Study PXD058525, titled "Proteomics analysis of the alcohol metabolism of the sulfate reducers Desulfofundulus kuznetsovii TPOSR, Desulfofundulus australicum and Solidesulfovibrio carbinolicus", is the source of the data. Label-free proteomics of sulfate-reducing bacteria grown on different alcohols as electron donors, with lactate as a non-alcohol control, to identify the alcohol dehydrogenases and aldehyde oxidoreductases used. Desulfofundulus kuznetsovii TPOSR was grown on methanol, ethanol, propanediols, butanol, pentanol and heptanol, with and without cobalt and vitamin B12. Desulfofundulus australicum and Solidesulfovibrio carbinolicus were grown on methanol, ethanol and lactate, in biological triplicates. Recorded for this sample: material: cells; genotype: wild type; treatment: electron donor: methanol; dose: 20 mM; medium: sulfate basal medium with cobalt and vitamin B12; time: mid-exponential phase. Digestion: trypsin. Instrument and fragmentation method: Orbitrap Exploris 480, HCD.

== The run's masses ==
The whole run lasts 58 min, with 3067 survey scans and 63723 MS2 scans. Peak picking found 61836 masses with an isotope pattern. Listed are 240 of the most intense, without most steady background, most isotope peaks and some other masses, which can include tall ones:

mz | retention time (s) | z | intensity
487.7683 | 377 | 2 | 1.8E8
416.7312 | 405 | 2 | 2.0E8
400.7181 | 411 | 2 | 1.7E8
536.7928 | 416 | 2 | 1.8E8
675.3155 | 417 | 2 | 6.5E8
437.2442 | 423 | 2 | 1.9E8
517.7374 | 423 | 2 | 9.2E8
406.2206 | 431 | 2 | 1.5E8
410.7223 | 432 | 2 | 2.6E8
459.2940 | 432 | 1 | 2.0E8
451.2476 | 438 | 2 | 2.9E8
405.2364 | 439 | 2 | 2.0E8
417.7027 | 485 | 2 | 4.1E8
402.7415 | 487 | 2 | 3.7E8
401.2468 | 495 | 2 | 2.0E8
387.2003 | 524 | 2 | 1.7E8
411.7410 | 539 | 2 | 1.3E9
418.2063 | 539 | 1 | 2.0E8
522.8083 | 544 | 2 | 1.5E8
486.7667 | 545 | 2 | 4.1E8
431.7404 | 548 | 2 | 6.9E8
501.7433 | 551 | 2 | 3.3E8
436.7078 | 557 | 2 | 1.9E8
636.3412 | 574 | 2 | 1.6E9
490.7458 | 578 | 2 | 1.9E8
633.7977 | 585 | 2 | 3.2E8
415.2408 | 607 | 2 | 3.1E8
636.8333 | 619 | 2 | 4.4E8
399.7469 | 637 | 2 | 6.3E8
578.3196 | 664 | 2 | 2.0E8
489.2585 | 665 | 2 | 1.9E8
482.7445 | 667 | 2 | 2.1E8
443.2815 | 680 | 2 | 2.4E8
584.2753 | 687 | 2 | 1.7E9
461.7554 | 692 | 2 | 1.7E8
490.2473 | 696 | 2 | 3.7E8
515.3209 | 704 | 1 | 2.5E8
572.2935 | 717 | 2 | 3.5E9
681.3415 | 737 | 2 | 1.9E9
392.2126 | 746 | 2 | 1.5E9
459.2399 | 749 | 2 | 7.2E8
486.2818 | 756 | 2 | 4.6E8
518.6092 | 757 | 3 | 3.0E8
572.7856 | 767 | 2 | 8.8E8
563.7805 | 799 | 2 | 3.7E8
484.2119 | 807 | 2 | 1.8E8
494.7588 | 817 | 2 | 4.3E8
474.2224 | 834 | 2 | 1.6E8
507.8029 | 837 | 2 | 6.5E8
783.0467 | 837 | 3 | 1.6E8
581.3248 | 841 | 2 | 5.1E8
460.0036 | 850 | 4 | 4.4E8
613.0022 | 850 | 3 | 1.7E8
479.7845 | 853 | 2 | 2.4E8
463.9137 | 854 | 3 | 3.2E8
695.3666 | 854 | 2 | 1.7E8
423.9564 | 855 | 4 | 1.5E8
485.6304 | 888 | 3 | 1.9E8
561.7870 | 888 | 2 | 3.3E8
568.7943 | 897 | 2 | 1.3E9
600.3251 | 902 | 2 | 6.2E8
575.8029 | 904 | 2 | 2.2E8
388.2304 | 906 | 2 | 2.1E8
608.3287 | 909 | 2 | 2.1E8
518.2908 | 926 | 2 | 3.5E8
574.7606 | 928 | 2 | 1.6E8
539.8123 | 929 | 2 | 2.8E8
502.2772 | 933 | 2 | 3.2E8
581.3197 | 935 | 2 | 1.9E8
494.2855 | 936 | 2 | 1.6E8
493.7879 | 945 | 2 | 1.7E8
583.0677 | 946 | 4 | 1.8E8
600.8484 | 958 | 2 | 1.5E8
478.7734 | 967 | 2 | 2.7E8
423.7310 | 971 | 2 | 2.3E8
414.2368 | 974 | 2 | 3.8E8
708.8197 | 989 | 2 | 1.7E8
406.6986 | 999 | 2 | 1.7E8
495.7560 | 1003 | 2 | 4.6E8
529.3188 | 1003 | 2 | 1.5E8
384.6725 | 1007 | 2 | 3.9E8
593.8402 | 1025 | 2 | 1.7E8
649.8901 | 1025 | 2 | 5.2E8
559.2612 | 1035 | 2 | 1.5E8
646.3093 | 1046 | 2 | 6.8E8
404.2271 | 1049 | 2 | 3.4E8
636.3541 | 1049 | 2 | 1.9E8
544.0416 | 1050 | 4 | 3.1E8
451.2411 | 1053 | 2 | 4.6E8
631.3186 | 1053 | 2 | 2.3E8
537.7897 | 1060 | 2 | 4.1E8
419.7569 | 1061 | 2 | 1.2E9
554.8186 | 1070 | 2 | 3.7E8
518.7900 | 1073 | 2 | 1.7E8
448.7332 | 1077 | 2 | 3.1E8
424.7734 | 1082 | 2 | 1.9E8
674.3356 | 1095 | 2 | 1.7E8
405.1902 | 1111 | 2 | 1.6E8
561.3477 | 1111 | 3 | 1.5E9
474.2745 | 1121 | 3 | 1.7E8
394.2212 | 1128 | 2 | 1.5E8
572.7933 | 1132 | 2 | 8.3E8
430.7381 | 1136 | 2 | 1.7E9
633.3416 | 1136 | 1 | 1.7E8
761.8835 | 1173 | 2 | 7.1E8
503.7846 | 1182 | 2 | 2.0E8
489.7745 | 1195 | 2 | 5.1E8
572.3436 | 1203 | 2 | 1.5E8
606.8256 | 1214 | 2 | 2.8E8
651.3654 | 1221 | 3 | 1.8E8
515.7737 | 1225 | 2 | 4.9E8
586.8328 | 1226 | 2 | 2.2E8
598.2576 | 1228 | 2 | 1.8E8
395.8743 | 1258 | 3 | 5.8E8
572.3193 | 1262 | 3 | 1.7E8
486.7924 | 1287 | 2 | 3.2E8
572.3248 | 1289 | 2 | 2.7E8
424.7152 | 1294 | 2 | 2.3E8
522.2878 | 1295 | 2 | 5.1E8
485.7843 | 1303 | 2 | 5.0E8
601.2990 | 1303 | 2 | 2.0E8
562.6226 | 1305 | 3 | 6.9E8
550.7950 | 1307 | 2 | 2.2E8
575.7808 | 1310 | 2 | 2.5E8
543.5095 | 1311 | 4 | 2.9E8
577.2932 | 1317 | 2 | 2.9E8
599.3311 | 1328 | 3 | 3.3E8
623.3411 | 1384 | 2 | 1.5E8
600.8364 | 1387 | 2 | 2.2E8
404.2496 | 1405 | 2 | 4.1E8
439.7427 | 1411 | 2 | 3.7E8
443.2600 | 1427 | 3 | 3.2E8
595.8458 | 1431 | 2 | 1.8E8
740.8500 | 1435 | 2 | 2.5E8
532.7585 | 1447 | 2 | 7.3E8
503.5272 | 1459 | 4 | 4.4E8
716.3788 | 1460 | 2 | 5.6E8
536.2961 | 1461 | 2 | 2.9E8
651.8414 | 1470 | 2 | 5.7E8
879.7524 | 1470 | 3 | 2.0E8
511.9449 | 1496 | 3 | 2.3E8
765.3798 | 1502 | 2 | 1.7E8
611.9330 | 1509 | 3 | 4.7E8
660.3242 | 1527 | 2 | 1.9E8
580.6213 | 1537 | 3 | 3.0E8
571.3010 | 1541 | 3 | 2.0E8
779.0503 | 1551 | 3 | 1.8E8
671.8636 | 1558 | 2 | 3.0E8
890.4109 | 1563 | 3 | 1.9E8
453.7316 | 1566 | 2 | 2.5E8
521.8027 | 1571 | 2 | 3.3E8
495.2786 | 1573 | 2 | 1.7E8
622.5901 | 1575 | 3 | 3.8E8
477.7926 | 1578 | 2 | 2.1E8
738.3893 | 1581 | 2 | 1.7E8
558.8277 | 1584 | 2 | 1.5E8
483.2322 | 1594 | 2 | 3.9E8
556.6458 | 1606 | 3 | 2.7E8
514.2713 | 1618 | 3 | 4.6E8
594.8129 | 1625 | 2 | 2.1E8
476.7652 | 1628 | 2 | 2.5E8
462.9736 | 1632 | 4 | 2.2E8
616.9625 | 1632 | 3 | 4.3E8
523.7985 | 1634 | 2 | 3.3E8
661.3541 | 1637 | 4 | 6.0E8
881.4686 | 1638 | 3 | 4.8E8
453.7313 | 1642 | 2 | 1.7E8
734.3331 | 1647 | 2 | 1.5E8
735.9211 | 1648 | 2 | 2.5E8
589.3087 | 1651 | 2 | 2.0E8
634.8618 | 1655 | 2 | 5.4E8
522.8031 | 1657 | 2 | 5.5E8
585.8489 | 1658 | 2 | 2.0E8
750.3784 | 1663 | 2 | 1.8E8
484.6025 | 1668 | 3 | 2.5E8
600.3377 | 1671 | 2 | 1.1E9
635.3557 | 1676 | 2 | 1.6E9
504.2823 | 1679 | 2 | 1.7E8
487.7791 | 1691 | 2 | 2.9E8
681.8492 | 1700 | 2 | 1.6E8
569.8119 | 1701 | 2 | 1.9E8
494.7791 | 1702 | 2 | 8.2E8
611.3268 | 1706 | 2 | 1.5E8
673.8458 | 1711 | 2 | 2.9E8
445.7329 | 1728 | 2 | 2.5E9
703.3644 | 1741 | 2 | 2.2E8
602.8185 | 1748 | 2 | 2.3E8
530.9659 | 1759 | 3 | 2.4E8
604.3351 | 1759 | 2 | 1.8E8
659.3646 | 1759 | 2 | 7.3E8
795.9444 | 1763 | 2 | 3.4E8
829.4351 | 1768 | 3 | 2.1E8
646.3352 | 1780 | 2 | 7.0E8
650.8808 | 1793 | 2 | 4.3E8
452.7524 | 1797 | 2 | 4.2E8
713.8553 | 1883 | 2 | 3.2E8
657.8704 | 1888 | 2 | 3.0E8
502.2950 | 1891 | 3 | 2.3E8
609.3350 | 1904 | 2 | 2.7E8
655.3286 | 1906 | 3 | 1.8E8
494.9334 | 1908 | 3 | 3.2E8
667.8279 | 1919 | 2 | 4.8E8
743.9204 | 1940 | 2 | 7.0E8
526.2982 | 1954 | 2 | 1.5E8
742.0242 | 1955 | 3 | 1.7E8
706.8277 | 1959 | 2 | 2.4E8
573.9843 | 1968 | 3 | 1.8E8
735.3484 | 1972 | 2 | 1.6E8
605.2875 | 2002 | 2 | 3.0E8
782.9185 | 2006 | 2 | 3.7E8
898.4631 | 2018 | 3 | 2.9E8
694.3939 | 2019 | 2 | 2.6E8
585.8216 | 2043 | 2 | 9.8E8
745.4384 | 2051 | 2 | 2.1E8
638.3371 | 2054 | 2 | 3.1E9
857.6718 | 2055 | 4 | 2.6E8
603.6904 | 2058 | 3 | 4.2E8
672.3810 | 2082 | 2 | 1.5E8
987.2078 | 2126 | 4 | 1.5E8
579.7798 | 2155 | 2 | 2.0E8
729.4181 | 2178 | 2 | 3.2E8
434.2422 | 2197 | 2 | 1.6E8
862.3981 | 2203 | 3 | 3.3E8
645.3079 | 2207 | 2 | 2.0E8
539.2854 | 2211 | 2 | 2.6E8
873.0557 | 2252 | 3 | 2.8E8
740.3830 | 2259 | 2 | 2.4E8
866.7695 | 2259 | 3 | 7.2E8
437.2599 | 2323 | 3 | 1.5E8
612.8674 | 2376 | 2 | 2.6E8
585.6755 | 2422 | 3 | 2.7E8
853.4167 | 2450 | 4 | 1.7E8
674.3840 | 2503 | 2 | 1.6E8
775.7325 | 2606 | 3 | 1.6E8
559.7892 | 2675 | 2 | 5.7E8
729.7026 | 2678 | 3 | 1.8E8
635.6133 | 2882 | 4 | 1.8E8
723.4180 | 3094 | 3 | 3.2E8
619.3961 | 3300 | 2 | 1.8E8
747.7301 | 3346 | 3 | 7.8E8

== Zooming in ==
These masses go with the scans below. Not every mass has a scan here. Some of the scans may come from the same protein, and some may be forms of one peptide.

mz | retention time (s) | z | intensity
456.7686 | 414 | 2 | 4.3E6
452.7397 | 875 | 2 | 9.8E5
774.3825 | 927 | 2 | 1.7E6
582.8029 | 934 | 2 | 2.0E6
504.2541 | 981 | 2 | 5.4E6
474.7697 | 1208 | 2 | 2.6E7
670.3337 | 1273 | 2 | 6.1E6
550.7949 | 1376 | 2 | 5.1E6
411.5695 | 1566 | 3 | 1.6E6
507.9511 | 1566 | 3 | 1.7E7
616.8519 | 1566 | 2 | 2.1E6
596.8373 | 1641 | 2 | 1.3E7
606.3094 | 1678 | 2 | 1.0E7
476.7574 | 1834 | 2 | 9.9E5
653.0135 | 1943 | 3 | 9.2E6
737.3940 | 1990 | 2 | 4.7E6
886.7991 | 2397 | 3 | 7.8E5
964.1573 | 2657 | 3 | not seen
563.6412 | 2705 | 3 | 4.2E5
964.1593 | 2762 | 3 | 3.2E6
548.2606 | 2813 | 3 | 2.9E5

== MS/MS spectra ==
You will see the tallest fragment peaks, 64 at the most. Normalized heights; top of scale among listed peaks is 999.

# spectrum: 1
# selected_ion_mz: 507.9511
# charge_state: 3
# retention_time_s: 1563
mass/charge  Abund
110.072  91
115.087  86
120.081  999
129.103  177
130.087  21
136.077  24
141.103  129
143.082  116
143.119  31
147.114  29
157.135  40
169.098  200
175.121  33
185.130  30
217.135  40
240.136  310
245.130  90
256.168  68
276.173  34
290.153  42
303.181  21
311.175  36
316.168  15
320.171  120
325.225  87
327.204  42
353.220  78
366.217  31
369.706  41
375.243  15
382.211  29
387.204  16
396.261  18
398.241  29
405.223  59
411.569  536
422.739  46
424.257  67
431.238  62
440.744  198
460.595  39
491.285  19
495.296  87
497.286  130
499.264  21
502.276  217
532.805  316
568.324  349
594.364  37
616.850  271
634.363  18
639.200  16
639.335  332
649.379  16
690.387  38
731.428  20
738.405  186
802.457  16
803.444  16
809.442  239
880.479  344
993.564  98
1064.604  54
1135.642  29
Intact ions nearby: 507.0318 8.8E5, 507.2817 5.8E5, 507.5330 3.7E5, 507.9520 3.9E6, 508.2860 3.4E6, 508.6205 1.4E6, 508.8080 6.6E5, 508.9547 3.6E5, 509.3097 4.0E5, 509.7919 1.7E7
Sequence: AAFPAAIAAVHAQAGR (confident, 99%)
Protein: L-glutamate gamma-semialdehyde dehydrogenase (C3Y92_01280, A0A4V0YQD7, Solidesulfovibrio carbinolicus)
Marked peaks:
| m/z | ion |
|---|---|
| 110.072 | immonium H |
| 115.087 | a2+ |
| 120.081 | immonium F |
| 141.103 | int(PA-CO) |
| 143.082 | b2+ |
| 157.135 | int(AI-CO) |
| 169.098 | int(PA) |
| 175.121 | y1+ |
| 185.130 | int(AI) |
| 217.135 | int(FP-CO) |
| 240.136 | int(PAA) |
| 245.130 | int(FP) |
| 256.168 | int(AAI) |
| 290.153 | b3+ |
| 303.181 | y3+ |
| 316.168 | int(AFP) |
| 320.171 | y6++ |
| 327.204 | int(AAIA) |
| 353.220 | int(PAAI) |
| 369.706 | y7++ |
| 387.204 | b4+ |
| 405.223 | y8++ |
| 411.569 | y13+++ |
| 424.257 | int(PAAIA) |
| 431.238 | y4+ |
| 440.744 | y9++ |
| 460.595 | y14+++ |
| 495.296 | int(PAAIAA) |
| 497.286 | y10++ |
| 502.276 | y5+ |
| 532.805 | y11++ |
| 568.324 | y12++ |
| 616.850 | y13++ |
| 639.335 | y6+ |
| 690.387 | y14++ |
| 738.405 | y7+ |
| 809.442 | y8+ |
| 880.479 | y9+ |
| 993.564 | y10+ |
| 1064.604 | y11+ |
| 1135.642 | y12+ |

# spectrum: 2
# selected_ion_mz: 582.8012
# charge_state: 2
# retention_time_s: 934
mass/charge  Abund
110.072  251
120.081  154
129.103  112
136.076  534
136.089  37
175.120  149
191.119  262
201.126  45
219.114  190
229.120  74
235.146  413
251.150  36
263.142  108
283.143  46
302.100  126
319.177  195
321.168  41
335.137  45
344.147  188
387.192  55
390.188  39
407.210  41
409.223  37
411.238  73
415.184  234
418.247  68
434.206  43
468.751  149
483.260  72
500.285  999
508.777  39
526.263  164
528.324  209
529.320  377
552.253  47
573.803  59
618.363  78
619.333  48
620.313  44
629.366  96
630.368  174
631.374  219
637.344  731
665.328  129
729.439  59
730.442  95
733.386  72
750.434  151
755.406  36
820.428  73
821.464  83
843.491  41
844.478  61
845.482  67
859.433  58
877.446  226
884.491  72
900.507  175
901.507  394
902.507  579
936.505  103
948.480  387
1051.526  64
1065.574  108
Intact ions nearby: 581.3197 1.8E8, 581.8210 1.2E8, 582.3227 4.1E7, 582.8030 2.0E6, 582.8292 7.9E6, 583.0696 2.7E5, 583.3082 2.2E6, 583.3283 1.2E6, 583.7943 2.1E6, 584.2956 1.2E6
Sequence: LDDALHPVER (probable, 90%)
Protein: 2,3-bisphosphoglycerate-dependent phosphoglycerate mutase (gpmA, A0A4P6HK90, Solidesulfovibrio carbinolicus)
Marked peaks:
| m/z | ion |
|---|---|
| 110.072 | immonium H |
| 175.120 | y1+ |
| 201.126 | a2+ |
| 229.120 | b2+ |
| 251.150 | int(LH) |
| 302.100 | int(DDA) |
| 319.177 | y5++ |
| 344.147 | b3+ |
| 387.192 | a4+ |
| 411.238 | y7++ |
| 415.184 | b4+ |
| 468.751 | y8++ |
| 483.260 | y4-NH3+ |
| 500.285 | y4+ |
| 526.263 | y9++ |
| 573.803 | precursor-H2O++ |
| 619.333 | y5-H2O+ |
| 620.313 | y5-NH3+ |
| 637.344 | y5+ |
| 665.328 | b6+ |
| 750.434 | y6+ |
| 821.464 | y7+ |
| 936.505 | y8+ |
| 1051.526 | y9+ |

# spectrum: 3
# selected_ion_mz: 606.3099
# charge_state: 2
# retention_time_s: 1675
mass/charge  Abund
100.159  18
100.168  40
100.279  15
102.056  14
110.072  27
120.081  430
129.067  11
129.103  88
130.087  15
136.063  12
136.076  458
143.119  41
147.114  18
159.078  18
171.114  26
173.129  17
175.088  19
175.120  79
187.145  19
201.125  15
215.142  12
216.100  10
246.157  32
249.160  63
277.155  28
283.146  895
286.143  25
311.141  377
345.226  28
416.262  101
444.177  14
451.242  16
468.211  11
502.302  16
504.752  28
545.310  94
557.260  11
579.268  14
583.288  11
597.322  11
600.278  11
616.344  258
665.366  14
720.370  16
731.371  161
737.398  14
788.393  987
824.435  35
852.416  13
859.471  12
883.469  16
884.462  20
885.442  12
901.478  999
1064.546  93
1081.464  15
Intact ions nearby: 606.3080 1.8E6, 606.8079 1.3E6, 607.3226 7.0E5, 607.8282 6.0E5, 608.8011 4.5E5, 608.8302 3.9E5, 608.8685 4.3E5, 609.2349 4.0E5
Sequence: FYLGDAEAVAR (confident, 99%)
Protein: 2,3-bisphosphoglycerate-dependent phosphoglycerate mutase (gpmA, A0A4P6HK90, Solidesulfovibrio carbinolicus)
Marked peaks:
| m/z | ion |
|---|---|
| 102.056 | immonium E |
| 120.081 | immonium F |
| 136.076 | immonium Y |
| 143.119 | int(LG-CO) |
| 171.114 | int(LG) |
| 175.120 | y1+ |
| 246.157 | y2+ |
| 249.160 | int(YL-CO) |
| 277.155 | int(YL) |
| 283.146 | a2+ |
| 286.143 | int(LGD) |
| 311.141 | b2+ |
| 345.226 | y3+ |
| 416.262 | y4+ |
| 451.242 | y9++ |
| 545.310 | y5+ |
| 616.344 | y6+ |
| 731.371 | y7+ |
| 788.393 | y8+ |
| 883.469 | y9-H2O+ |
| 901.478 | y9+ |
| 1064.546 | y10+ |

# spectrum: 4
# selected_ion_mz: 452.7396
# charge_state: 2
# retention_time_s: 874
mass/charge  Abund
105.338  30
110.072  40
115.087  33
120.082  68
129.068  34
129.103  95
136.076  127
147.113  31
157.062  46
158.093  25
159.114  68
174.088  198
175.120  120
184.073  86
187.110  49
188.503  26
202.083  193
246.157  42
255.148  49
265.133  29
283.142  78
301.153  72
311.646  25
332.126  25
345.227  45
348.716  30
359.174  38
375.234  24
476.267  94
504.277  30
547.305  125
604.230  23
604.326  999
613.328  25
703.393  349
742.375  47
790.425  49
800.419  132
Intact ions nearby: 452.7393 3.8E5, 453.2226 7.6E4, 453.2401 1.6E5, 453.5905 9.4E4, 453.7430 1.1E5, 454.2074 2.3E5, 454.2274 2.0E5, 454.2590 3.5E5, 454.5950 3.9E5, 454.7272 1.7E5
Sequence: NSVGAMVAR (confident, 99%)
Protein: L-glutamate gamma-semialdehyde dehydrogenase (C3Y92_01280, A0A4V0YQD7, Solidesulfovibrio carbinolicus)
Marked peaks:
| m/z | ion |
|---|---|
| 129.068 | int(GA) |
| 158.093 | y1-NH3+ |
| 159.114 | int(SV-CO) |
| 174.088 | a2+ |
| 175.120 | y1+ |
| 184.073 | b2-H2O+ |
| 187.110 | int(SV) |
| 202.083 | b2+ |
| 246.157 | y2+ |
| 283.142 | b3-H2O+ |
| 301.153 | b3+ |
| 345.227 | y3+ |
| 359.174 | int(VGAM) |
| 476.267 | y4+ |
| 547.305 | y5+ |
| 604.326 | y6+ |
| 703.393 | y7+ |
| 790.425 | y8+ |

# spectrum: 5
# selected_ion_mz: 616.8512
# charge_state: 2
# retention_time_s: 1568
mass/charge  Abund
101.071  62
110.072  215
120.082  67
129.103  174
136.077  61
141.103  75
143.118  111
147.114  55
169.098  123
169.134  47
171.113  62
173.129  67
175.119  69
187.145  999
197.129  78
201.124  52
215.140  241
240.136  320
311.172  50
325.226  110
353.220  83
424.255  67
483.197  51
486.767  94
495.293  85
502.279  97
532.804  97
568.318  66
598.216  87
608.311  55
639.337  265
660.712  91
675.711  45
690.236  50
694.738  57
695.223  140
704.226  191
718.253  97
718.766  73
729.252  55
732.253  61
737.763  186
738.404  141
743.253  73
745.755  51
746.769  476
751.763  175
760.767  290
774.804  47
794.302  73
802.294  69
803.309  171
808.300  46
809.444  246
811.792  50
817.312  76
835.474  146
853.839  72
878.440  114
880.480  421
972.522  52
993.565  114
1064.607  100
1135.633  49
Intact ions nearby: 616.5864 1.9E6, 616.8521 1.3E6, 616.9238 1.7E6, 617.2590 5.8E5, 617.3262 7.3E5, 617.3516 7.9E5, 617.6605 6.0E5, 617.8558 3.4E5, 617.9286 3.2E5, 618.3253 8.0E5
Relative to scan 1, the neutral mass is about 289.14 Da lighter. The two peak together, so the shorter may have broken off the longer in the ion source. The peaks in common include that scan's y7+, y8+, y9+, y10+, y11+, y11++, y12+ and y12++.
Sequence: PAAIAAVHAQAGR (confident, 99%)
Protein: L-glutamate gamma-semialdehyde dehydrogenase (C3Y92_01280, A0A4V0YQD7, Solidesulfovibrio carbinolicus)
Marked peaks:
| m/z | ion |
|---|---|
| 101.071 | immonium Q |
| 110.072 | immonium H |
| 141.103 | a2+ |
| 169.098 | b2+ |
| 175.119 | y1+ |
| 240.136 | b3+ |
| 325.226 | a4+ |
| 353.220 | b4+ |
| 424.255 | b5+ |
| 495.293 | b6+ |
| 502.279 | y5+ |
| 532.804 | y11++ |
| 568.318 | y12++ |
| 639.337 | y6+ |
| 738.404 | y7+ |
| 809.444 | y8+ |
| 880.480 | y9+ |
| 993.565 | y10+ |
| 1064.607 | y11+ |
| 1135.633 | y12+ |

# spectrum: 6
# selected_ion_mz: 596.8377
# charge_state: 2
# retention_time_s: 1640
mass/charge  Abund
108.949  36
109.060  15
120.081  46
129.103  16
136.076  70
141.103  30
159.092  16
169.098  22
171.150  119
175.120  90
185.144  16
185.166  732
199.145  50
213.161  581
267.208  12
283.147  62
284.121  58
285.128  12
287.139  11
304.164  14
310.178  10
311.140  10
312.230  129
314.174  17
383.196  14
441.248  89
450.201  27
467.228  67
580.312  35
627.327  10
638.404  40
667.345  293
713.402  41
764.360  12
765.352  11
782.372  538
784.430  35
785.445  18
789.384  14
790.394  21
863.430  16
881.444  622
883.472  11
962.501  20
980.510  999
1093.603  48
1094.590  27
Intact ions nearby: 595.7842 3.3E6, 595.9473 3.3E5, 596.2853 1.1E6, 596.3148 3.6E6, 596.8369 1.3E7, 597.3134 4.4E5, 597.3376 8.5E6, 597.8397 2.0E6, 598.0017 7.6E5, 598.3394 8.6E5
Sequence: VIVVDSIYER (confident, 99%)
Protein: L-glutamate gamma-semialdehyde dehydrogenase (C3Y92_01280, A0A4V0YQD7, Solidesulfovibrio carbinolicus)
Marked peaks:
| m/z | ion |
|---|---|
| 136.076 | immonium Y |
| 171.150 | int(VV-CO) |
| 175.120 | y1+ |
| 185.166 | a2+ |
| 199.145 | int(VV) |
| 213.161 | b2+ |
| 287.139 | y2-NH3+ |
| 304.164 | y2+ |
| 312.230 | b3+ |
| 314.174 | int(VVD) |
| 450.201 | y3-NH3+ |
| 467.228 | y3+ |
| 580.312 | y4+ |
| 667.345 | y5+ |
| 764.360 | y6-H2O+ |
| 765.352 | y6-NH3+ |
| 782.372 | y6+ |
| 863.430 | y7-H2O+ |
| 881.444 | y7+ |
| 962.501 | y8-H2O+ |
| 980.510 | y8+ |
| 1093.603 | y9+ |

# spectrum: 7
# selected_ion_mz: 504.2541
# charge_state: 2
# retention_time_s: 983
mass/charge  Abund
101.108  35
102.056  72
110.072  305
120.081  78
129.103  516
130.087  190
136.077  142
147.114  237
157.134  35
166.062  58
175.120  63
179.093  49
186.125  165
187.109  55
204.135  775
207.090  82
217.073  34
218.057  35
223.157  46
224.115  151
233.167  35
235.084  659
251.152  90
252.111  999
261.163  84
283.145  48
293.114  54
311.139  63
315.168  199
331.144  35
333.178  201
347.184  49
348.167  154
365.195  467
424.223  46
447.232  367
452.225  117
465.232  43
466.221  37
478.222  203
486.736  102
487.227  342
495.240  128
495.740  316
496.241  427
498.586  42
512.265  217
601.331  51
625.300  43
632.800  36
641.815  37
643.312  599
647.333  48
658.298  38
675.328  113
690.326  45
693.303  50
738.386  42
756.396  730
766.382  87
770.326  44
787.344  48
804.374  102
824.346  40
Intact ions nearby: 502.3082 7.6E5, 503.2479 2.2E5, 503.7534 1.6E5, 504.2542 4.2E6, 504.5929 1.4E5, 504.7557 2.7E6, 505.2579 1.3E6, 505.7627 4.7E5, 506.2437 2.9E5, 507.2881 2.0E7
Sequence: NHLFYEGK (confident, 99%)
Protein: L-glutamate gamma-semialdehyde dehydrogenase (C3Y92_01280, A0A4V0YQD7, Solidesulfovibrio carbinolicus)
Marked peaks:
| m/z | ion |
|---|---|
| 101.108 | immonium K |
| 102.056 | immonium E |
| 110.072 | immonium H |
| 120.081 | immonium F |
| 129.103 | y1-H2O+ |
| 130.087 | y1-NH3+ |
| 136.077 | immonium Y |
| 147.114 | y1+ |
| 186.125 | y2-H2O+ |
| 187.109 | y2-NH3+ |
| 204.135 | y2+ |
| 223.157 | int(HL-CO) |
| 224.115 | a2+ |
| 233.167 | int(LF-CO) |
| 235.084 | b2-NH3+ |
| 251.152 | int(HL) |
| 252.111 | b2+ |
| 261.163 | int(LF) |
| 283.145 | int(FY-CO) |
| 293.114 | int(YE) |
| 311.139 | int(FY) |
| 315.168 | y3-H2O+ |
| 333.178 | y3+ |
| 347.184 | b3-H2O+ |
| 348.167 | b3-NH3+ |
| 365.195 | b3+ |
| 424.223 | int(LFY) |
| 447.232 | y7++ |
| 495.740 | precursor-NH3++ |
| 496.241 | y4+ |
| 512.265 | b4+ |
| 625.300 | y5-H2O+ |
| 643.312 | y5+ |
| 647.333 | a5+ |
| 658.298 | b5-NH3+ |
| 675.328 | b5+ |
| 738.386 | y6-H2O+ |
| 756.396 | y6+ |
| 787.344 | b6-NH3+ |
| 804.374 | b6+ |

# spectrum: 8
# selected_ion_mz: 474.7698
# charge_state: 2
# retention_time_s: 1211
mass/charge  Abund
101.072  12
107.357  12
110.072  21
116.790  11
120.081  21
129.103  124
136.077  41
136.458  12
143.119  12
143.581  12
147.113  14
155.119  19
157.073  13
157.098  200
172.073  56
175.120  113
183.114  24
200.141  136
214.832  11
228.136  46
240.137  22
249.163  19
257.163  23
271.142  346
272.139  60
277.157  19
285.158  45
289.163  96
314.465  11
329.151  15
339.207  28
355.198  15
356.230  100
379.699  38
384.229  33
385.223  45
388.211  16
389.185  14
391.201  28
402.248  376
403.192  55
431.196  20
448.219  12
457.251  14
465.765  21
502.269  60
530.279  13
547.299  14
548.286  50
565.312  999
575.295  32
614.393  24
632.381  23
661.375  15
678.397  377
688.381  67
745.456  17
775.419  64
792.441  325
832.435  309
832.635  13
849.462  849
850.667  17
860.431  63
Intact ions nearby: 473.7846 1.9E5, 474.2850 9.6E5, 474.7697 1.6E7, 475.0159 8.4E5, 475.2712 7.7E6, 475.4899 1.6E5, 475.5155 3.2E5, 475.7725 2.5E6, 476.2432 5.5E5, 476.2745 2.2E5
Sequence: VGNLYLNR (confident, 99%)
Protein: L-glutamate gamma-semialdehyde dehydrogenase (C3Y92_01280, A0A4V0YQD7, Solidesulfovibrio carbinolicus)
Marked peaks:
| m/z | ion |
|---|---|
| 129.103 | a2+ |
| 136.077 | immonium Y |
| 157.098 | b2+ |
| 172.073 | int(GN) |
| 175.120 | y1+ |
| 200.141 | int(NL-CO) |
| 228.136 | int(NL) |
| 249.163 | int(LY-CO) |
| 271.142 | b3+ |
| 272.139 | y2-NH3+ |
| 277.157 | int(LY) |
| 285.158 | int(GNL) |
| 289.163 | y2+ |
| 356.230 | a4+ |
| 384.229 | b4+ |
| 385.223 | y3-NH3+ |
| 388.211 | y6-NH3++ |
| 391.201 | int(NLY) |
| 402.248 | y3+ |
| 448.219 | int(GNLY) |
| 465.765 | precursor-H2O++ |
| 547.299 | y4-H2O+ |
| 548.286 | y4-NH3+ |
| 565.312 | y4+ |
| 661.375 | y5-NH3+ |
| 678.397 | y5+ |
| 775.419 | y6-NH3+ |
| 792.441 | y6+ |
| 832.435 | y7-NH3+ |
| 849.462 | y7+ |

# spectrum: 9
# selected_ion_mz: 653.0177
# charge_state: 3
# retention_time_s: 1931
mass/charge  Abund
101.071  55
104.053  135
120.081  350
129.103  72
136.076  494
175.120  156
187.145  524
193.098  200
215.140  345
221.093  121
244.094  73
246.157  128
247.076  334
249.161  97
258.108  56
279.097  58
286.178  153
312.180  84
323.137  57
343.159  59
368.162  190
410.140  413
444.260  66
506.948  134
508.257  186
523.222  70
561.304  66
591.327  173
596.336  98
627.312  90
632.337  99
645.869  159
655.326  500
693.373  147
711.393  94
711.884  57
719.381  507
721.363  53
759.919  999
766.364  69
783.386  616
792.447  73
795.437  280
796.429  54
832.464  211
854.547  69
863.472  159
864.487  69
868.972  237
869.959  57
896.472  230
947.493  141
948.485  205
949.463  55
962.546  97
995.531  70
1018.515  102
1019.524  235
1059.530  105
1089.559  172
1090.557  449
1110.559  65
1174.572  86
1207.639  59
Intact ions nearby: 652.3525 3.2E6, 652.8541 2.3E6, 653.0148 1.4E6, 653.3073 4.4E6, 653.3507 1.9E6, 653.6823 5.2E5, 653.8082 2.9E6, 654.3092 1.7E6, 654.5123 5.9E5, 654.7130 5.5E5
Sequence: GYFAPMVVVEGIRPEHR (probable, 90%)
Protein: L-glutamate gamma-semialdehyde dehydrogenase (C3Y92_01280, A0A4V0YQD7, Solidesulfovibrio carbinolicus)
Marked peaks:
| m/z | ion |
|---|---|
| 104.053 | immonium M |
| 120.081 | immonium F |
| 136.076 | immonium Y |
| 175.120 | y1+ |
| 193.098 | a2+ |
| 221.093 | b2+ |
| 312.180 | y2+ |
| 368.162 | b3+ |
| 596.336 | y10++ |
| 645.869 | y11++ |
| 711.393 | y12++ |
| 759.919 | y13++ |
| 766.364 | b7+ |
| 795.437 | y14++ |
| 864.487 | y7+ |
| 868.972 | y15++ |
Likely also present: MDYLQFSVM(+15.99)R (2+), giving b2+ 247.076, b3+ 410.140, y4+ 508.257, b4+ 523.222, y5+ 655.326, y6+ 783.386, y7+ 896.472, y8+ 1059.530

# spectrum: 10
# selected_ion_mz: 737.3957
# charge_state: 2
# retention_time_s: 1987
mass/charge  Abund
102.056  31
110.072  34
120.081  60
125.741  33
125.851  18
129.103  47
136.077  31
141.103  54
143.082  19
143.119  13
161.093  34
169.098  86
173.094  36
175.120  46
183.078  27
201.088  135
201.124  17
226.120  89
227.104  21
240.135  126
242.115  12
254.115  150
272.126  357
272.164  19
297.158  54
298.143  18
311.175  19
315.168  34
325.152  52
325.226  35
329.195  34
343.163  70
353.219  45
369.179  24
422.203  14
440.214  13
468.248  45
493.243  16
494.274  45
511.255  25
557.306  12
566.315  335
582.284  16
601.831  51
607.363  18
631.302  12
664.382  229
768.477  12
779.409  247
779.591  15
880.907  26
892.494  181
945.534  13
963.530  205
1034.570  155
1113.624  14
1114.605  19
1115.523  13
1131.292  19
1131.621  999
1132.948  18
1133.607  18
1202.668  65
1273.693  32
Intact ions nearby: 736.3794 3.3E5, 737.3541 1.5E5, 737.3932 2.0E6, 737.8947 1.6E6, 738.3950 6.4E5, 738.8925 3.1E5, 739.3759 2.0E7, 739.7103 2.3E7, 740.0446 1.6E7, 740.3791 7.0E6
Sequence: EAAAPAAIDGLTAFR (confident, 99%)
Protein: L-glutamate gamma-semialdehyde dehydrogenase (C3Y92_01280, A0A4V0YQD7, Solidesulfovibrio carbinolicus)
Marked peaks:
| m/z | ion |
|---|---|
| 102.056 | a1+ |
| 120.081 | immonium F |
| 141.103 | int(AP-CO) |
| 143.082 | int(AA) |
| 169.098 | int(AP) |
| 173.094 | a2+ |
| 175.120 | y1+ |
| 183.078 | b2-H2O+ |
| 201.088 | b2+ |
| 240.135 | int(AAP) |
| 254.115 | b3-H2O+ |
| 272.126 | b3+ |
| 272.164 | int(GLT) |
| 311.175 | int(AAAP) |
| 315.168 | a4+ |
| 325.152 | b4-H2O+ |
| 343.163 | b4+ |
| 353.219 | int(PAAI) |
| 422.203 | b5-H2O+ |
| 440.214 | b5+ |
| 468.248 | int(PAAID) |
| 493.243 | b6-H2O+ |
| 494.274 | y4+ |
| 511.255 | b6+ |
| 557.306 | y11-H2O++ |
| 566.315 | y11++ |
| 601.831 | y12++ |
| 607.363 | y5+ |
| 664.382 | y6+ |
| 779.409 | y7+ |
| 892.494 | y8+ |
| 963.530 | y9+ |
| 1034.570 | y10+ |
| 1131.621 | y11+ |
| 1202.668 | y12+ |
| 1273.693 | y13+ |

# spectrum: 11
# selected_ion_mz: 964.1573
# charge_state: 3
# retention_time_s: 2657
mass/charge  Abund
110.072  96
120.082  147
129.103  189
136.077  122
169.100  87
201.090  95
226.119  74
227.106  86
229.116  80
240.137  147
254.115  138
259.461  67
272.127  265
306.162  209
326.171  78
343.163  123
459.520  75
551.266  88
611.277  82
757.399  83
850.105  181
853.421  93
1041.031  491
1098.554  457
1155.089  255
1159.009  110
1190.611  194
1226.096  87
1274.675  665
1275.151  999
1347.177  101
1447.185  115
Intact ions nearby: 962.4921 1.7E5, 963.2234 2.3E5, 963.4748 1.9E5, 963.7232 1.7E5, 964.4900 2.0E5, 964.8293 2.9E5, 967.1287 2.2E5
Compared with scan 10, the neutral mass is about 1416.67 Da heavier. Recurring here: scan 10's b2+, b3+ and b4+. Moved by the same mass, divided by the ion's charge: that scan's y11++ to 1274.675 (y24++ here).
Sequence: EAAAPAAIDGLTAFRGEPLADFTIADMR (probable, 90%)
Protein: L-glutamate gamma-semialdehyde dehydrogenase (C3Y92_01280, A0A4V0YQD7, Solidesulfovibrio carbinolicus)
Marked peaks:
| m/z | ion |
|---|---|
| 120.082 | immonium F |
| 169.100 | int(AP) |
| 201.090 | b2+ |
| 227.106 | int(EP) |
| 240.137 | int(AAP) |
| 254.115 | b3-H2O+ |
| 272.127 | b3+ |
| 306.162 | y2+ |
| 343.163 | b4+ |
| 853.421 | y7+ |
| 1041.031 | y19++ |
| 1098.554 | y20++ |
| 1155.089 | y21++ |
| 1190.611 | y22++ |
| 1274.675 | y24++ |

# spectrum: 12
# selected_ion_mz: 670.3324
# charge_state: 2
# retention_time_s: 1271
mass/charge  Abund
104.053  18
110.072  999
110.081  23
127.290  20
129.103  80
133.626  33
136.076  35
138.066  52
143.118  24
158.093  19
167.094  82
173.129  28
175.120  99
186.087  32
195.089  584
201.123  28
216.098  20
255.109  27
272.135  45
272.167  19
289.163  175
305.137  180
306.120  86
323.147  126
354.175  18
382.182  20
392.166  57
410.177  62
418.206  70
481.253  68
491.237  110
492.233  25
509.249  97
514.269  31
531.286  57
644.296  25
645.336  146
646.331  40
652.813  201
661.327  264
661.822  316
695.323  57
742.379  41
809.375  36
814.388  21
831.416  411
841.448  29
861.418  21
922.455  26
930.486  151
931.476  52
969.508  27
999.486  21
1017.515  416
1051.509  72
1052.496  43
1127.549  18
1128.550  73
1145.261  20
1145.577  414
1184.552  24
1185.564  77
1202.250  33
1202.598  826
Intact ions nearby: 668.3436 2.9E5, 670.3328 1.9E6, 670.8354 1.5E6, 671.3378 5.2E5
Sequence: HGQSVWNLENR (confident, 99%)
Protein: 2,3-bisphosphoglycerate-dependent phosphoglycerate mutase (gpmA, A0A4P6HK90, Solidesulfovibrio carbinolicus)
Marked peaks:
| m/z | ion |
|---|---|
| 110.072 | immonium H |
| 158.093 | y1-NH3+ |
| 167.094 | a2+ |
| 175.120 | y1+ |
| 186.087 | int(GQ) |
| 195.089 | b2+ |
| 216.098 | int(QS) |
| 272.135 | y2-NH3+ |
| 289.163 | y2+ |
| 305.137 | b3-H2O+ |
| 306.120 | b3-NH3+ |
| 323.147 | b3+ |
| 392.166 | b4-H2O+ |
| 410.177 | b4+ |
| 418.206 | y3+ |
| 481.253 | a5+ |
| 491.237 | b5-H2O+ |
| 509.249 | b5+ |
| 514.269 | y4-NH3+ |
| 531.286 | y4+ |
| 645.336 | y5+ |
| 661.327 | precursor-H2O++ |
| 661.822 | precursor-NH3++ |
| 695.323 | b6+ |
| 809.375 | b7+ |
| 814.388 | y6-NH3+ |
| 831.416 | y6+ |
| 922.455 | b8+ |
| 930.486 | y7+ |
| 1017.515 | y8+ |
| 1051.509 | b9+ |
| 1128.550 | y9-NH3+ |
| 1145.577 | y9+ |
| 1185.564 | y10-NH3+ |
| 1202.598 | y10+ |

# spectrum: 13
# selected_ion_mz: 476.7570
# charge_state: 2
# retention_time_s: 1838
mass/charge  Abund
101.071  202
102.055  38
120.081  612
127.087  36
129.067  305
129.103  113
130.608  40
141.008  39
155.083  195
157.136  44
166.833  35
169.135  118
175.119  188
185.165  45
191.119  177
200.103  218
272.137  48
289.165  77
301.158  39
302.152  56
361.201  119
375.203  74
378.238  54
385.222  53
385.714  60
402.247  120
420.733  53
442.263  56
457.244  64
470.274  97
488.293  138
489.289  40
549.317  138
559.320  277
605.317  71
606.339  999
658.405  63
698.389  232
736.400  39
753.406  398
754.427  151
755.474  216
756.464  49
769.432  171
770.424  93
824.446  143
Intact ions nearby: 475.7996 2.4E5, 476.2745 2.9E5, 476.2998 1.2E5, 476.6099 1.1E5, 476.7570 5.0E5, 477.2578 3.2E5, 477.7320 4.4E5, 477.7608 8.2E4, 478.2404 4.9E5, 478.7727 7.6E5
Sequence: GAAFGFLNR (confident, 99%)
Protein: Lipoprotein signal peptidase (lspA, A0A4P6I1J5, Solidesulfovibrio carbinolicus)
Marked peaks:
| m/z | ion |
|---|---|
| 101.071 | a2+ |
| 120.081 | immonium F |
| 129.067 | b2+ |
| 175.119 | y1+ |
| 200.103 | b3+ |
| 272.137 | y2-NH3+ |
| 289.165 | y2+ |
| 375.203 | int(FLN) |
| 385.222 | y3-NH3+ |
| 402.247 | y3+ |
| 549.317 | y4+ |
| 606.339 | y5+ |
| 753.406 | y6+ |
| 824.446 | y7+ |

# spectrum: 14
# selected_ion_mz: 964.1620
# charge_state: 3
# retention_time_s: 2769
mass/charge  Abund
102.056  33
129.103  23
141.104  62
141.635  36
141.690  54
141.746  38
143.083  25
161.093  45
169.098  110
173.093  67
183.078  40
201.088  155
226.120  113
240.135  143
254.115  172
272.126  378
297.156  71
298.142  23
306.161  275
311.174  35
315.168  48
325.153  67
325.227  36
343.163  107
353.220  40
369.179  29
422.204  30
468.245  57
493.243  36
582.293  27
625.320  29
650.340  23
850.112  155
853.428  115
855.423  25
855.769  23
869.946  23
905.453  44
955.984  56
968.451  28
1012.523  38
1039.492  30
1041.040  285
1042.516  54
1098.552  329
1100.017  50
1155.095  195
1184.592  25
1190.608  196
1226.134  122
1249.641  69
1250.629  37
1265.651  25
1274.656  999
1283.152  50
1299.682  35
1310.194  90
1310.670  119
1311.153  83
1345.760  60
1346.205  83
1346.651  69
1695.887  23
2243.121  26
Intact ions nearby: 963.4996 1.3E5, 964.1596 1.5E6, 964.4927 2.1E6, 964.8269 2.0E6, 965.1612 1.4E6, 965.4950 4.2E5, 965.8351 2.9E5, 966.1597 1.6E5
Same precursor as scan 11, but 2 min later. The peaks in common include that scan's b4+, y2+, y7+, y19++, y20++, y21++, y22++ and y24++.
Sequence: EAAAPAAIDGLTAFRGEPLADFTIADMR (confident, 99%)
Protein: L-glutamate gamma-semialdehyde dehydrogenase (C3Y92_01280, A0A4V0YQD7, Solidesulfovibrio carbinolicus)
Marked peaks:
| m/z | ion |
|---|---|
| 102.056 | a1+ |
| 141.104 | int(AP-CO) |
| 143.083 | int(AA) |
| 169.098 | int(AP) |
| 173.093 | a2+ |
| 183.078 | b2-H2O+ |
| 201.088 | b2+ |
| 240.135 | int(AAP) |
| 254.115 | b3-H2O+ |
| 272.126 | b3+ |
| 306.161 | y2+ |
| 311.174 | int(AAAP) |
| 315.168 | a4+ |
| 325.153 | b4-H2O+ |
| 343.163 | b4+ |
| 353.220 | int(PAAI) |
| 422.204 | b5-H2O+ |
| 468.245 | int(PAAID) |
| 493.243 | b6-H2O+ |
| 582.293 | b7+ |
| 625.320 | y11++ |
| 853.428 | y7+ |
| 869.946 | b18++ |
| 905.453 | y16++ |
| 955.984 | y17++ |
| 968.451 | y8+ |
| 1012.523 | y18++ |
| 1039.492 | y9+ |
| 1041.040 | y19++ |
| 1098.552 | y20++ |
| 1155.095 | y21++ |
| 1190.608 | y22++ |
| 1226.134 | y23++ |
| 1249.641 | y11+ |
| 1265.651 | y24-H2O++ |
| 1274.656 | y24++ |
| 1299.682 | b14+ |

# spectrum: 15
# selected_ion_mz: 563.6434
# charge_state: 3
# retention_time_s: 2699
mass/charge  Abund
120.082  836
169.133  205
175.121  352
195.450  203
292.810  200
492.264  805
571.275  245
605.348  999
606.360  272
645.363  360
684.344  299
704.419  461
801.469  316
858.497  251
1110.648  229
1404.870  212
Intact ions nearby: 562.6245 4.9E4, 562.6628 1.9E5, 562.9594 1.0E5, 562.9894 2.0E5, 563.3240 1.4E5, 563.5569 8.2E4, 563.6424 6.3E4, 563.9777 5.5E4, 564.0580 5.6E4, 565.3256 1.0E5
Sequence: LAQEEIFGPVLSVMR (confident, 99%)
Protein: L-glutamate gamma-semialdehyde dehydrogenase (C3Y92_01280, A0A4V0YQD7, Solidesulfovibrio carbinolicus)
Marked peaks:
| m/z | ion |
|---|---|
| 120.082 | immonium F |
| 175.121 | y1+ |
| 492.264 | y4+ |
| 571.275 | b5+ |
| 605.348 | y5+ |
| 704.419 | y6+ |
| 801.469 | y7+ |
| 858.497 | y8+ |

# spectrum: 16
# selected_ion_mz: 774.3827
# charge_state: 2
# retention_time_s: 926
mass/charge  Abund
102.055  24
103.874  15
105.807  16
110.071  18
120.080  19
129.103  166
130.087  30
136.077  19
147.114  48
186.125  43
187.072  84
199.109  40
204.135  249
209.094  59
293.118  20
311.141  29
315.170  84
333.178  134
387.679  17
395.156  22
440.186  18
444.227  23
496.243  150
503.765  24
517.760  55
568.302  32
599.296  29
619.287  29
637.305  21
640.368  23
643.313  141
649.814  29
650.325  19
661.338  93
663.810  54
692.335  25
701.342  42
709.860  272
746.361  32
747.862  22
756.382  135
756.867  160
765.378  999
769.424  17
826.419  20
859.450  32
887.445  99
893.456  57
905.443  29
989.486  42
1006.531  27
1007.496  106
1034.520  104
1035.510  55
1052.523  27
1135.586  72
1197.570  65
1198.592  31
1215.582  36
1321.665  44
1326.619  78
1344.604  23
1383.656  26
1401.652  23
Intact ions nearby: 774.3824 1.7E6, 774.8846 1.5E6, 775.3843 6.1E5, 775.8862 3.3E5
Against scan 7, this peptide measures about 540.26 Da heavier. Shared peaks include scan 7's y1+, y2+, y3+, y4+ and y5+. Shifted by that mass: scan 7's b3+ to 905.443 (b8+ here), b4+ to 1052.523 (b9+ here), b5+ to 1215.582 (b10+ here).
Sequence: EPGEKNHLFYEGK (confident, 99%)
Protein: L-glutamate gamma-semialdehyde dehydrogenase (C3Y92_01280, A0A4V0YQD7, Solidesulfovibrio carbinolicus)
Marked peaks:
| m/z | ion |
|---|---|
| 102.055 | a1+ |
| 110.071 | immonium H |
| 120.080 | immonium F |
| 129.103 | y1-H2O+ |
| 130.087 | y1-NH3+ |
| 136.077 | immonium Y |
| 147.114 | y1+ |
| 186.125 | y2-H2O+ |
| 187.072 | int(GE) |
| 199.109 | a2+ |
| 204.135 | y2+ |
| 209.094 | b2-H2O+ |
| 311.141 | int(FY) |
| 315.170 | y3-H2O+ |
| 333.178 | y3+ |
| 387.679 | b7-H2O++ |
| 395.156 | b4-H2O+ |
| 440.186 | int(FYE) |
| 444.227 | b8-H2O++ |
| 496.243 | y4+ |
| 517.760 | b9-H2O++ |
| 568.302 | y9++ |
| 599.296 | b10-H2O++ |
| 637.305 | b6-H2O+ |
| 643.313 | y5+ |
| 661.338 | y11++ |
| 663.810 | b11-H2O++ |
| 692.335 | b12-H2O++ |
| 701.342 | y12-NH3++ |
| 709.860 | y12++ |
| 765.378 | precursor-H2O++ |
| 887.445 | b8-H2O+ |
| 893.456 | y7+ |
| 905.443 | b8+ |
| 989.486 | y8-H2O+ |
| 1007.496 | y8+ |
| 1034.520 | b9-H2O+ |
| 1035.510 | b9-NH3+ |
| 1052.523 | b9+ |
| 1135.586 | y9+ |
| 1197.570 | b10-H2O+ |
| 1215.582 | b10+ |
| 1321.665 | y11+ |
| 1326.619 | b11-H2O+ |
| 1383.656 | b12-H2O+ |
| 1401.652 | b12+ |

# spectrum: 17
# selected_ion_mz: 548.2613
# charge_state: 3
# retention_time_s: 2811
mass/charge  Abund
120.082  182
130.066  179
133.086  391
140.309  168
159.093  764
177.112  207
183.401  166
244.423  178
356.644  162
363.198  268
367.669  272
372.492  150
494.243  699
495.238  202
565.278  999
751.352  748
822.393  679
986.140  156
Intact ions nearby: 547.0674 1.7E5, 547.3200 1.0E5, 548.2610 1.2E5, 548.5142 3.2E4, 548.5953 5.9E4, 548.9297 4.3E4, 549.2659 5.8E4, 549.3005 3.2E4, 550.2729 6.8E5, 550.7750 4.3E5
Sequence: ASSFDEAIAWAMSTR (probable, 90%)
Protein: L-glutamate gamma-semialdehyde dehydrogenase (C3Y92_01280, A0A4V0YQD7, Solidesulfovibrio carbinolicus)
Marked peaks:
| m/z | ion |
|---|---|
| 120.082 | immonium F |
| 159.093 | immonium W |
| 363.198 | y3+ |
| 367.669 | y6-NH3++ |
| 494.243 | y4+ |
| 565.278 | y5+ |
| 751.352 | y6+ |
| 822.393 | y7+ |

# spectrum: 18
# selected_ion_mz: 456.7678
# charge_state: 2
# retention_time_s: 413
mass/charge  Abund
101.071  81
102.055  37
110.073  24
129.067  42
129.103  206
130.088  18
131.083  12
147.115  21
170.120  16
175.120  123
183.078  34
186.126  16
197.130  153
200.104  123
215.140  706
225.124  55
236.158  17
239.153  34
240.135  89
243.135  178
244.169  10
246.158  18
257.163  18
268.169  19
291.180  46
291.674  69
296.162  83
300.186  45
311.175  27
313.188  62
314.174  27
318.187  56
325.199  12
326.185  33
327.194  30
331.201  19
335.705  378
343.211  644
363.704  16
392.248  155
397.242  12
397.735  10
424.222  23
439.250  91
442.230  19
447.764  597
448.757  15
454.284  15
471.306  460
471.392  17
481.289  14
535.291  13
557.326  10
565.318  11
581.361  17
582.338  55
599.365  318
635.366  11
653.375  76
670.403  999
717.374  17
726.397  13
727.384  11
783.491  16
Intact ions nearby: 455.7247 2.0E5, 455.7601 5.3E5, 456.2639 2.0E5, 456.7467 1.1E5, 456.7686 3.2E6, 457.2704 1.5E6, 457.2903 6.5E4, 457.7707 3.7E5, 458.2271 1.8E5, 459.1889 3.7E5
Sequence: EIAQKPAR (confident, 99%)
Protein: L-glutamate gamma-semialdehyde dehydrogenase (C3Y92_01280, A0A4V0YQD7, Solidesulfovibrio carbinolicus)
Marked peaks:
| m/z | ion |
|---|---|
| 101.071 | immonium Q |
| 102.055 | a1+ |
| 175.120 | y1+ |
| 200.104 | int(AQ) |
| 215.140 | a2+ |
| 225.124 | b2-H2O+ |
| 236.158 | y4++ |
| 243.135 | b2+ |
| 246.158 | y2+ |
| 257.163 | int(QK) |
| 291.674 | y5-NH3++ |
| 296.162 | b3-H2O+ |
| 300.186 | y5++ |
| 313.188 | int(IAQ) |
| 314.174 | b3+ |
| 325.199 | y3-H2O+ |
| 326.185 | y3-NH3+ |
| 327.194 | y6-NH3++ |
| 335.705 | y6++ |
| 343.211 | y3+ |
| 392.248 | y7++ |
| 424.222 | b4-H2O+ |
| 442.230 | b4+ |
| 447.764 | precursor-H2O++ |
| 454.284 | y4-NH3+ |
| 471.306 | y4+ |
| 582.338 | y5-NH3+ |
| 599.365 | y5+ |
| 653.375 | y6-NH3+ |
| 670.403 | y6+ |
| 783.491 | y7+ |

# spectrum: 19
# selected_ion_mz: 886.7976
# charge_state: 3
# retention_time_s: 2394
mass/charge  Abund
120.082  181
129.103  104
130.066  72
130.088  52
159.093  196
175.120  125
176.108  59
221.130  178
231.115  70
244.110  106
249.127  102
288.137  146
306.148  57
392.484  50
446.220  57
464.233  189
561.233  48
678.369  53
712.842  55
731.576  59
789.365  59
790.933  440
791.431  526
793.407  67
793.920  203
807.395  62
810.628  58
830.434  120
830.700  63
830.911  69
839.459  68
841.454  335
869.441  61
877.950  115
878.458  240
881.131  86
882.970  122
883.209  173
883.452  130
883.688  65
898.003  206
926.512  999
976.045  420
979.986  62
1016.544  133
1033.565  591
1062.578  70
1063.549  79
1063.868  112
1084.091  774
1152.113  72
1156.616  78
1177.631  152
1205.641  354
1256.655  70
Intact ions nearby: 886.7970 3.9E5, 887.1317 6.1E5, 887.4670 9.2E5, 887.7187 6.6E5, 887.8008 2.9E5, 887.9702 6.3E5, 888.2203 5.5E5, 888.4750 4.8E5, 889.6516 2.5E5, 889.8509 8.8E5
Sequence: FTGWTDVGLTPQGREEAAQAAALLR (probable, 90%)
Protein: 2,3-bisphosphoglycerate-dependent phosphoglycerate mutase (gpmA, A0A4P6HK90, Solidesulfovibrio carbinolicus)
Marked peaks:
| m/z | ion |
|---|---|
| 120.082 | immonium F |
| 159.093 | immonium W |
| 175.120 | y1+ |
| 221.130 | a2+ |
| 231.115 | b2-H2O+ |
| 244.110 | int(GW) |
| 249.127 | b2+ |
| 288.137 | b3-H2O+ |
| 306.148 | b3+ |
| 678.369 | y13++ |
| 789.365 | b7-H2O+ |
| 790.933 | y15++ |
| 791.431 | y15++ 13C |
| 841.454 | y16++ |
| 881.131 | precursor-NH3+++ |
| 898.003 | y17++ |
| 926.512 | y18++ |
| 976.045 | y19++ |
| 1033.565 | y20++ |
| 1084.091 | y21++ |
| 1205.641 | y23++ |

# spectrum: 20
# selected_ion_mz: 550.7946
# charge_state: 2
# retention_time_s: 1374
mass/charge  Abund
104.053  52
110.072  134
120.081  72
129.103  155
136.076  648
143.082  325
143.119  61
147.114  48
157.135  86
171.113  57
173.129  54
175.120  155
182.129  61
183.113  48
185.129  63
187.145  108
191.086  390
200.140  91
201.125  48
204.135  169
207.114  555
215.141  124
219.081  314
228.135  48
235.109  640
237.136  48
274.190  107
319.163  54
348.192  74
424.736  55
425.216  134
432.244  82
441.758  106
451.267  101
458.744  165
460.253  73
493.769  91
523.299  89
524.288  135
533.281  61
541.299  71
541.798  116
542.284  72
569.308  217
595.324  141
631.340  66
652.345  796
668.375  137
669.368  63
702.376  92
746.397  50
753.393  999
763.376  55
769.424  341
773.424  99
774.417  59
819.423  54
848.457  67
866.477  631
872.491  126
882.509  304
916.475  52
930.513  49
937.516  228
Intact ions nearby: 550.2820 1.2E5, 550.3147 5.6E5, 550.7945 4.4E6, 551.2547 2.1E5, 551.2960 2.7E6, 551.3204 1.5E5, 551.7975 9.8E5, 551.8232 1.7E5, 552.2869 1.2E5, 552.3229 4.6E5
Sequence: YALTGAVYSR (confident, 99%)
Protein: L-glutamate gamma-semialdehyde dehydrogenase (C3Y92_01280, A0A4V0YQD7, Solidesulfovibrio carbinolicus)
Marked peaks:
| m/z | ion |
|---|---|
| 136.076 | immonium Y |
| 143.119 | int(AV-CO) |
| 157.135 | int(AL-CO) |
| 171.113 | int(AV) |
| 175.120 | y1+ |
| 185.129 | int(AL) |
| 187.145 | int(LT-CO) |
| 207.114 | a2+ |
| 215.141 | int(LT) |
| 228.135 | int(GAV) |
| 235.109 | b2+ |
| 348.192 | b3+ |
| 424.736 | y8-H2O++ |
| 425.216 | y3+ |
| 460.253 | y9-H2O++ |
| 524.288 | y4+ |
| 542.284 | precursor-NH3++ |
| 595.324 | y5+ |
| 652.345 | y6+ |
| 753.393 | y7+ |
| 866.477 | y8+ |
| 937.516 | y9+ |
Likely also present: SMLTVHIDGK (2+), giving y1+ 147.114, y2+ 204.135, b2+ 219.081, y3+ 319.163, y5+ 569.308, y6+ 668.375, y7+ 769.424, y8+ 882.509

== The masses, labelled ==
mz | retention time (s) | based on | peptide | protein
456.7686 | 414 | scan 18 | EIAQKPAR | L-glutamate gamma-semialdehyde dehydrogenase (A0A4V0YQD7)
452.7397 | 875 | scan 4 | NSVGAMVAR | L-glutamate gamma-semialdehyde dehydrogenase (A0A4V0YQD7)
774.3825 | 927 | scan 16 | EPGEKNHLFYEGK | L-glutamate gamma-semialdehyde dehydrogenase (A0A4V0YQD7)
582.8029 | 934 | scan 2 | LDDALHPVER | gpmA
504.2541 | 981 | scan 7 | NHLFYEGK | L-glutamate gamma-semialdehyde dehydrogenase (A0A4V0YQD7)
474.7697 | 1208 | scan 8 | VGNLYLNR | L-glutamate gamma-semialdehyde dehydrogenase (A0A4V0YQD7)
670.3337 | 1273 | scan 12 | HGQSVWNLENR | gpmA
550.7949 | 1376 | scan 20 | YALTGAVYSR | L-glutamate gamma-semialdehyde dehydrogenase (A0A4V0YQD7)
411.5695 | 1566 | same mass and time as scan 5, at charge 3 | PAAIAAVHAQAGR | L-glutamate gamma-semialdehyde dehydrogenase (A0A4V0YQD7)
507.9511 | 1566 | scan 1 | AAFPAAIAAVHAQAGR | L-glutamate gamma-semialdehyde dehydrogenase (A0A4V0YQD7)
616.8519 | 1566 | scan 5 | PAAIAAVHAQAGR | L-glutamate gamma-semialdehyde dehydrogenase (A0A4V0YQD7)
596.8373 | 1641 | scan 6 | VIVVDSIYER | L-glutamate gamma-semialdehyde dehydrogenase (A0A4V0YQD7)
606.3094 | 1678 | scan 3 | FYLGDAEAVAR | gpmA
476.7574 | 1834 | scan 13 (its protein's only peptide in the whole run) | GAAFGFLNR | lspA (rests on one peptide)
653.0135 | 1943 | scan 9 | GYFAPMVVVEGIRPEHR | L-glutamate gamma-semialdehyde dehydrogenase (A0A4V0YQD7)
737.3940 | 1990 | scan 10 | EAAAPAAIDGLTAFR | L-glutamate gamma-semialdehyde dehydrogenase (A0A4V0YQD7)
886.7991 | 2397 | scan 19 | FTGWTDVGLTPQGREEAAQAAALLR | gpmA
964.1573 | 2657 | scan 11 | EAAAPAAIDGLTAFRGEPLADFTIADMR | L-glutamate gamma-semialdehyde dehydrogenase (A0A4V0YQD7)
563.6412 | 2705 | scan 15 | LAQEEIFGPVLSVMR | L-glutamate gamma-semialdehyde dehydrogenase (A0A4V0YQD7)
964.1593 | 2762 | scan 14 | EAAAPAAIDGLTAFRGEPLADFTIADMR | L-glutamate gamma-semialdehyde dehydrogenase (A0A4V0YQD7)
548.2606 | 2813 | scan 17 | ASSFDEAIAWAMSTR | L-glutamate gamma-semialdehyde dehydrogenase (A0A4V0YQD7)

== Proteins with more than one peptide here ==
- Scans 1, 4, 5, 6, 7, 8, 9, 10, 11, 14, 15, 16, 17, 18 and 20: 14 peptides of L-glutamate gamma-semialdehyde dehydrogenase (C3Y92_01280, A0A4V0YQD7, Solidesulfovibrio carbinolicus). These scans cover residues 458-509, 634-646, 800-809, 868-924 and 938-954 of its 1004 residues.
- Scans 2, 3, 12 and 19: 4 peptides of 2,3-bisphosphoglycerate-dependent phosphoglycerate mutase (gpmA, A0A4P6HK90, Solidesulfovibrio carbinolicus). These scans cover residues 9-44 and 216-236 of its 249 residues.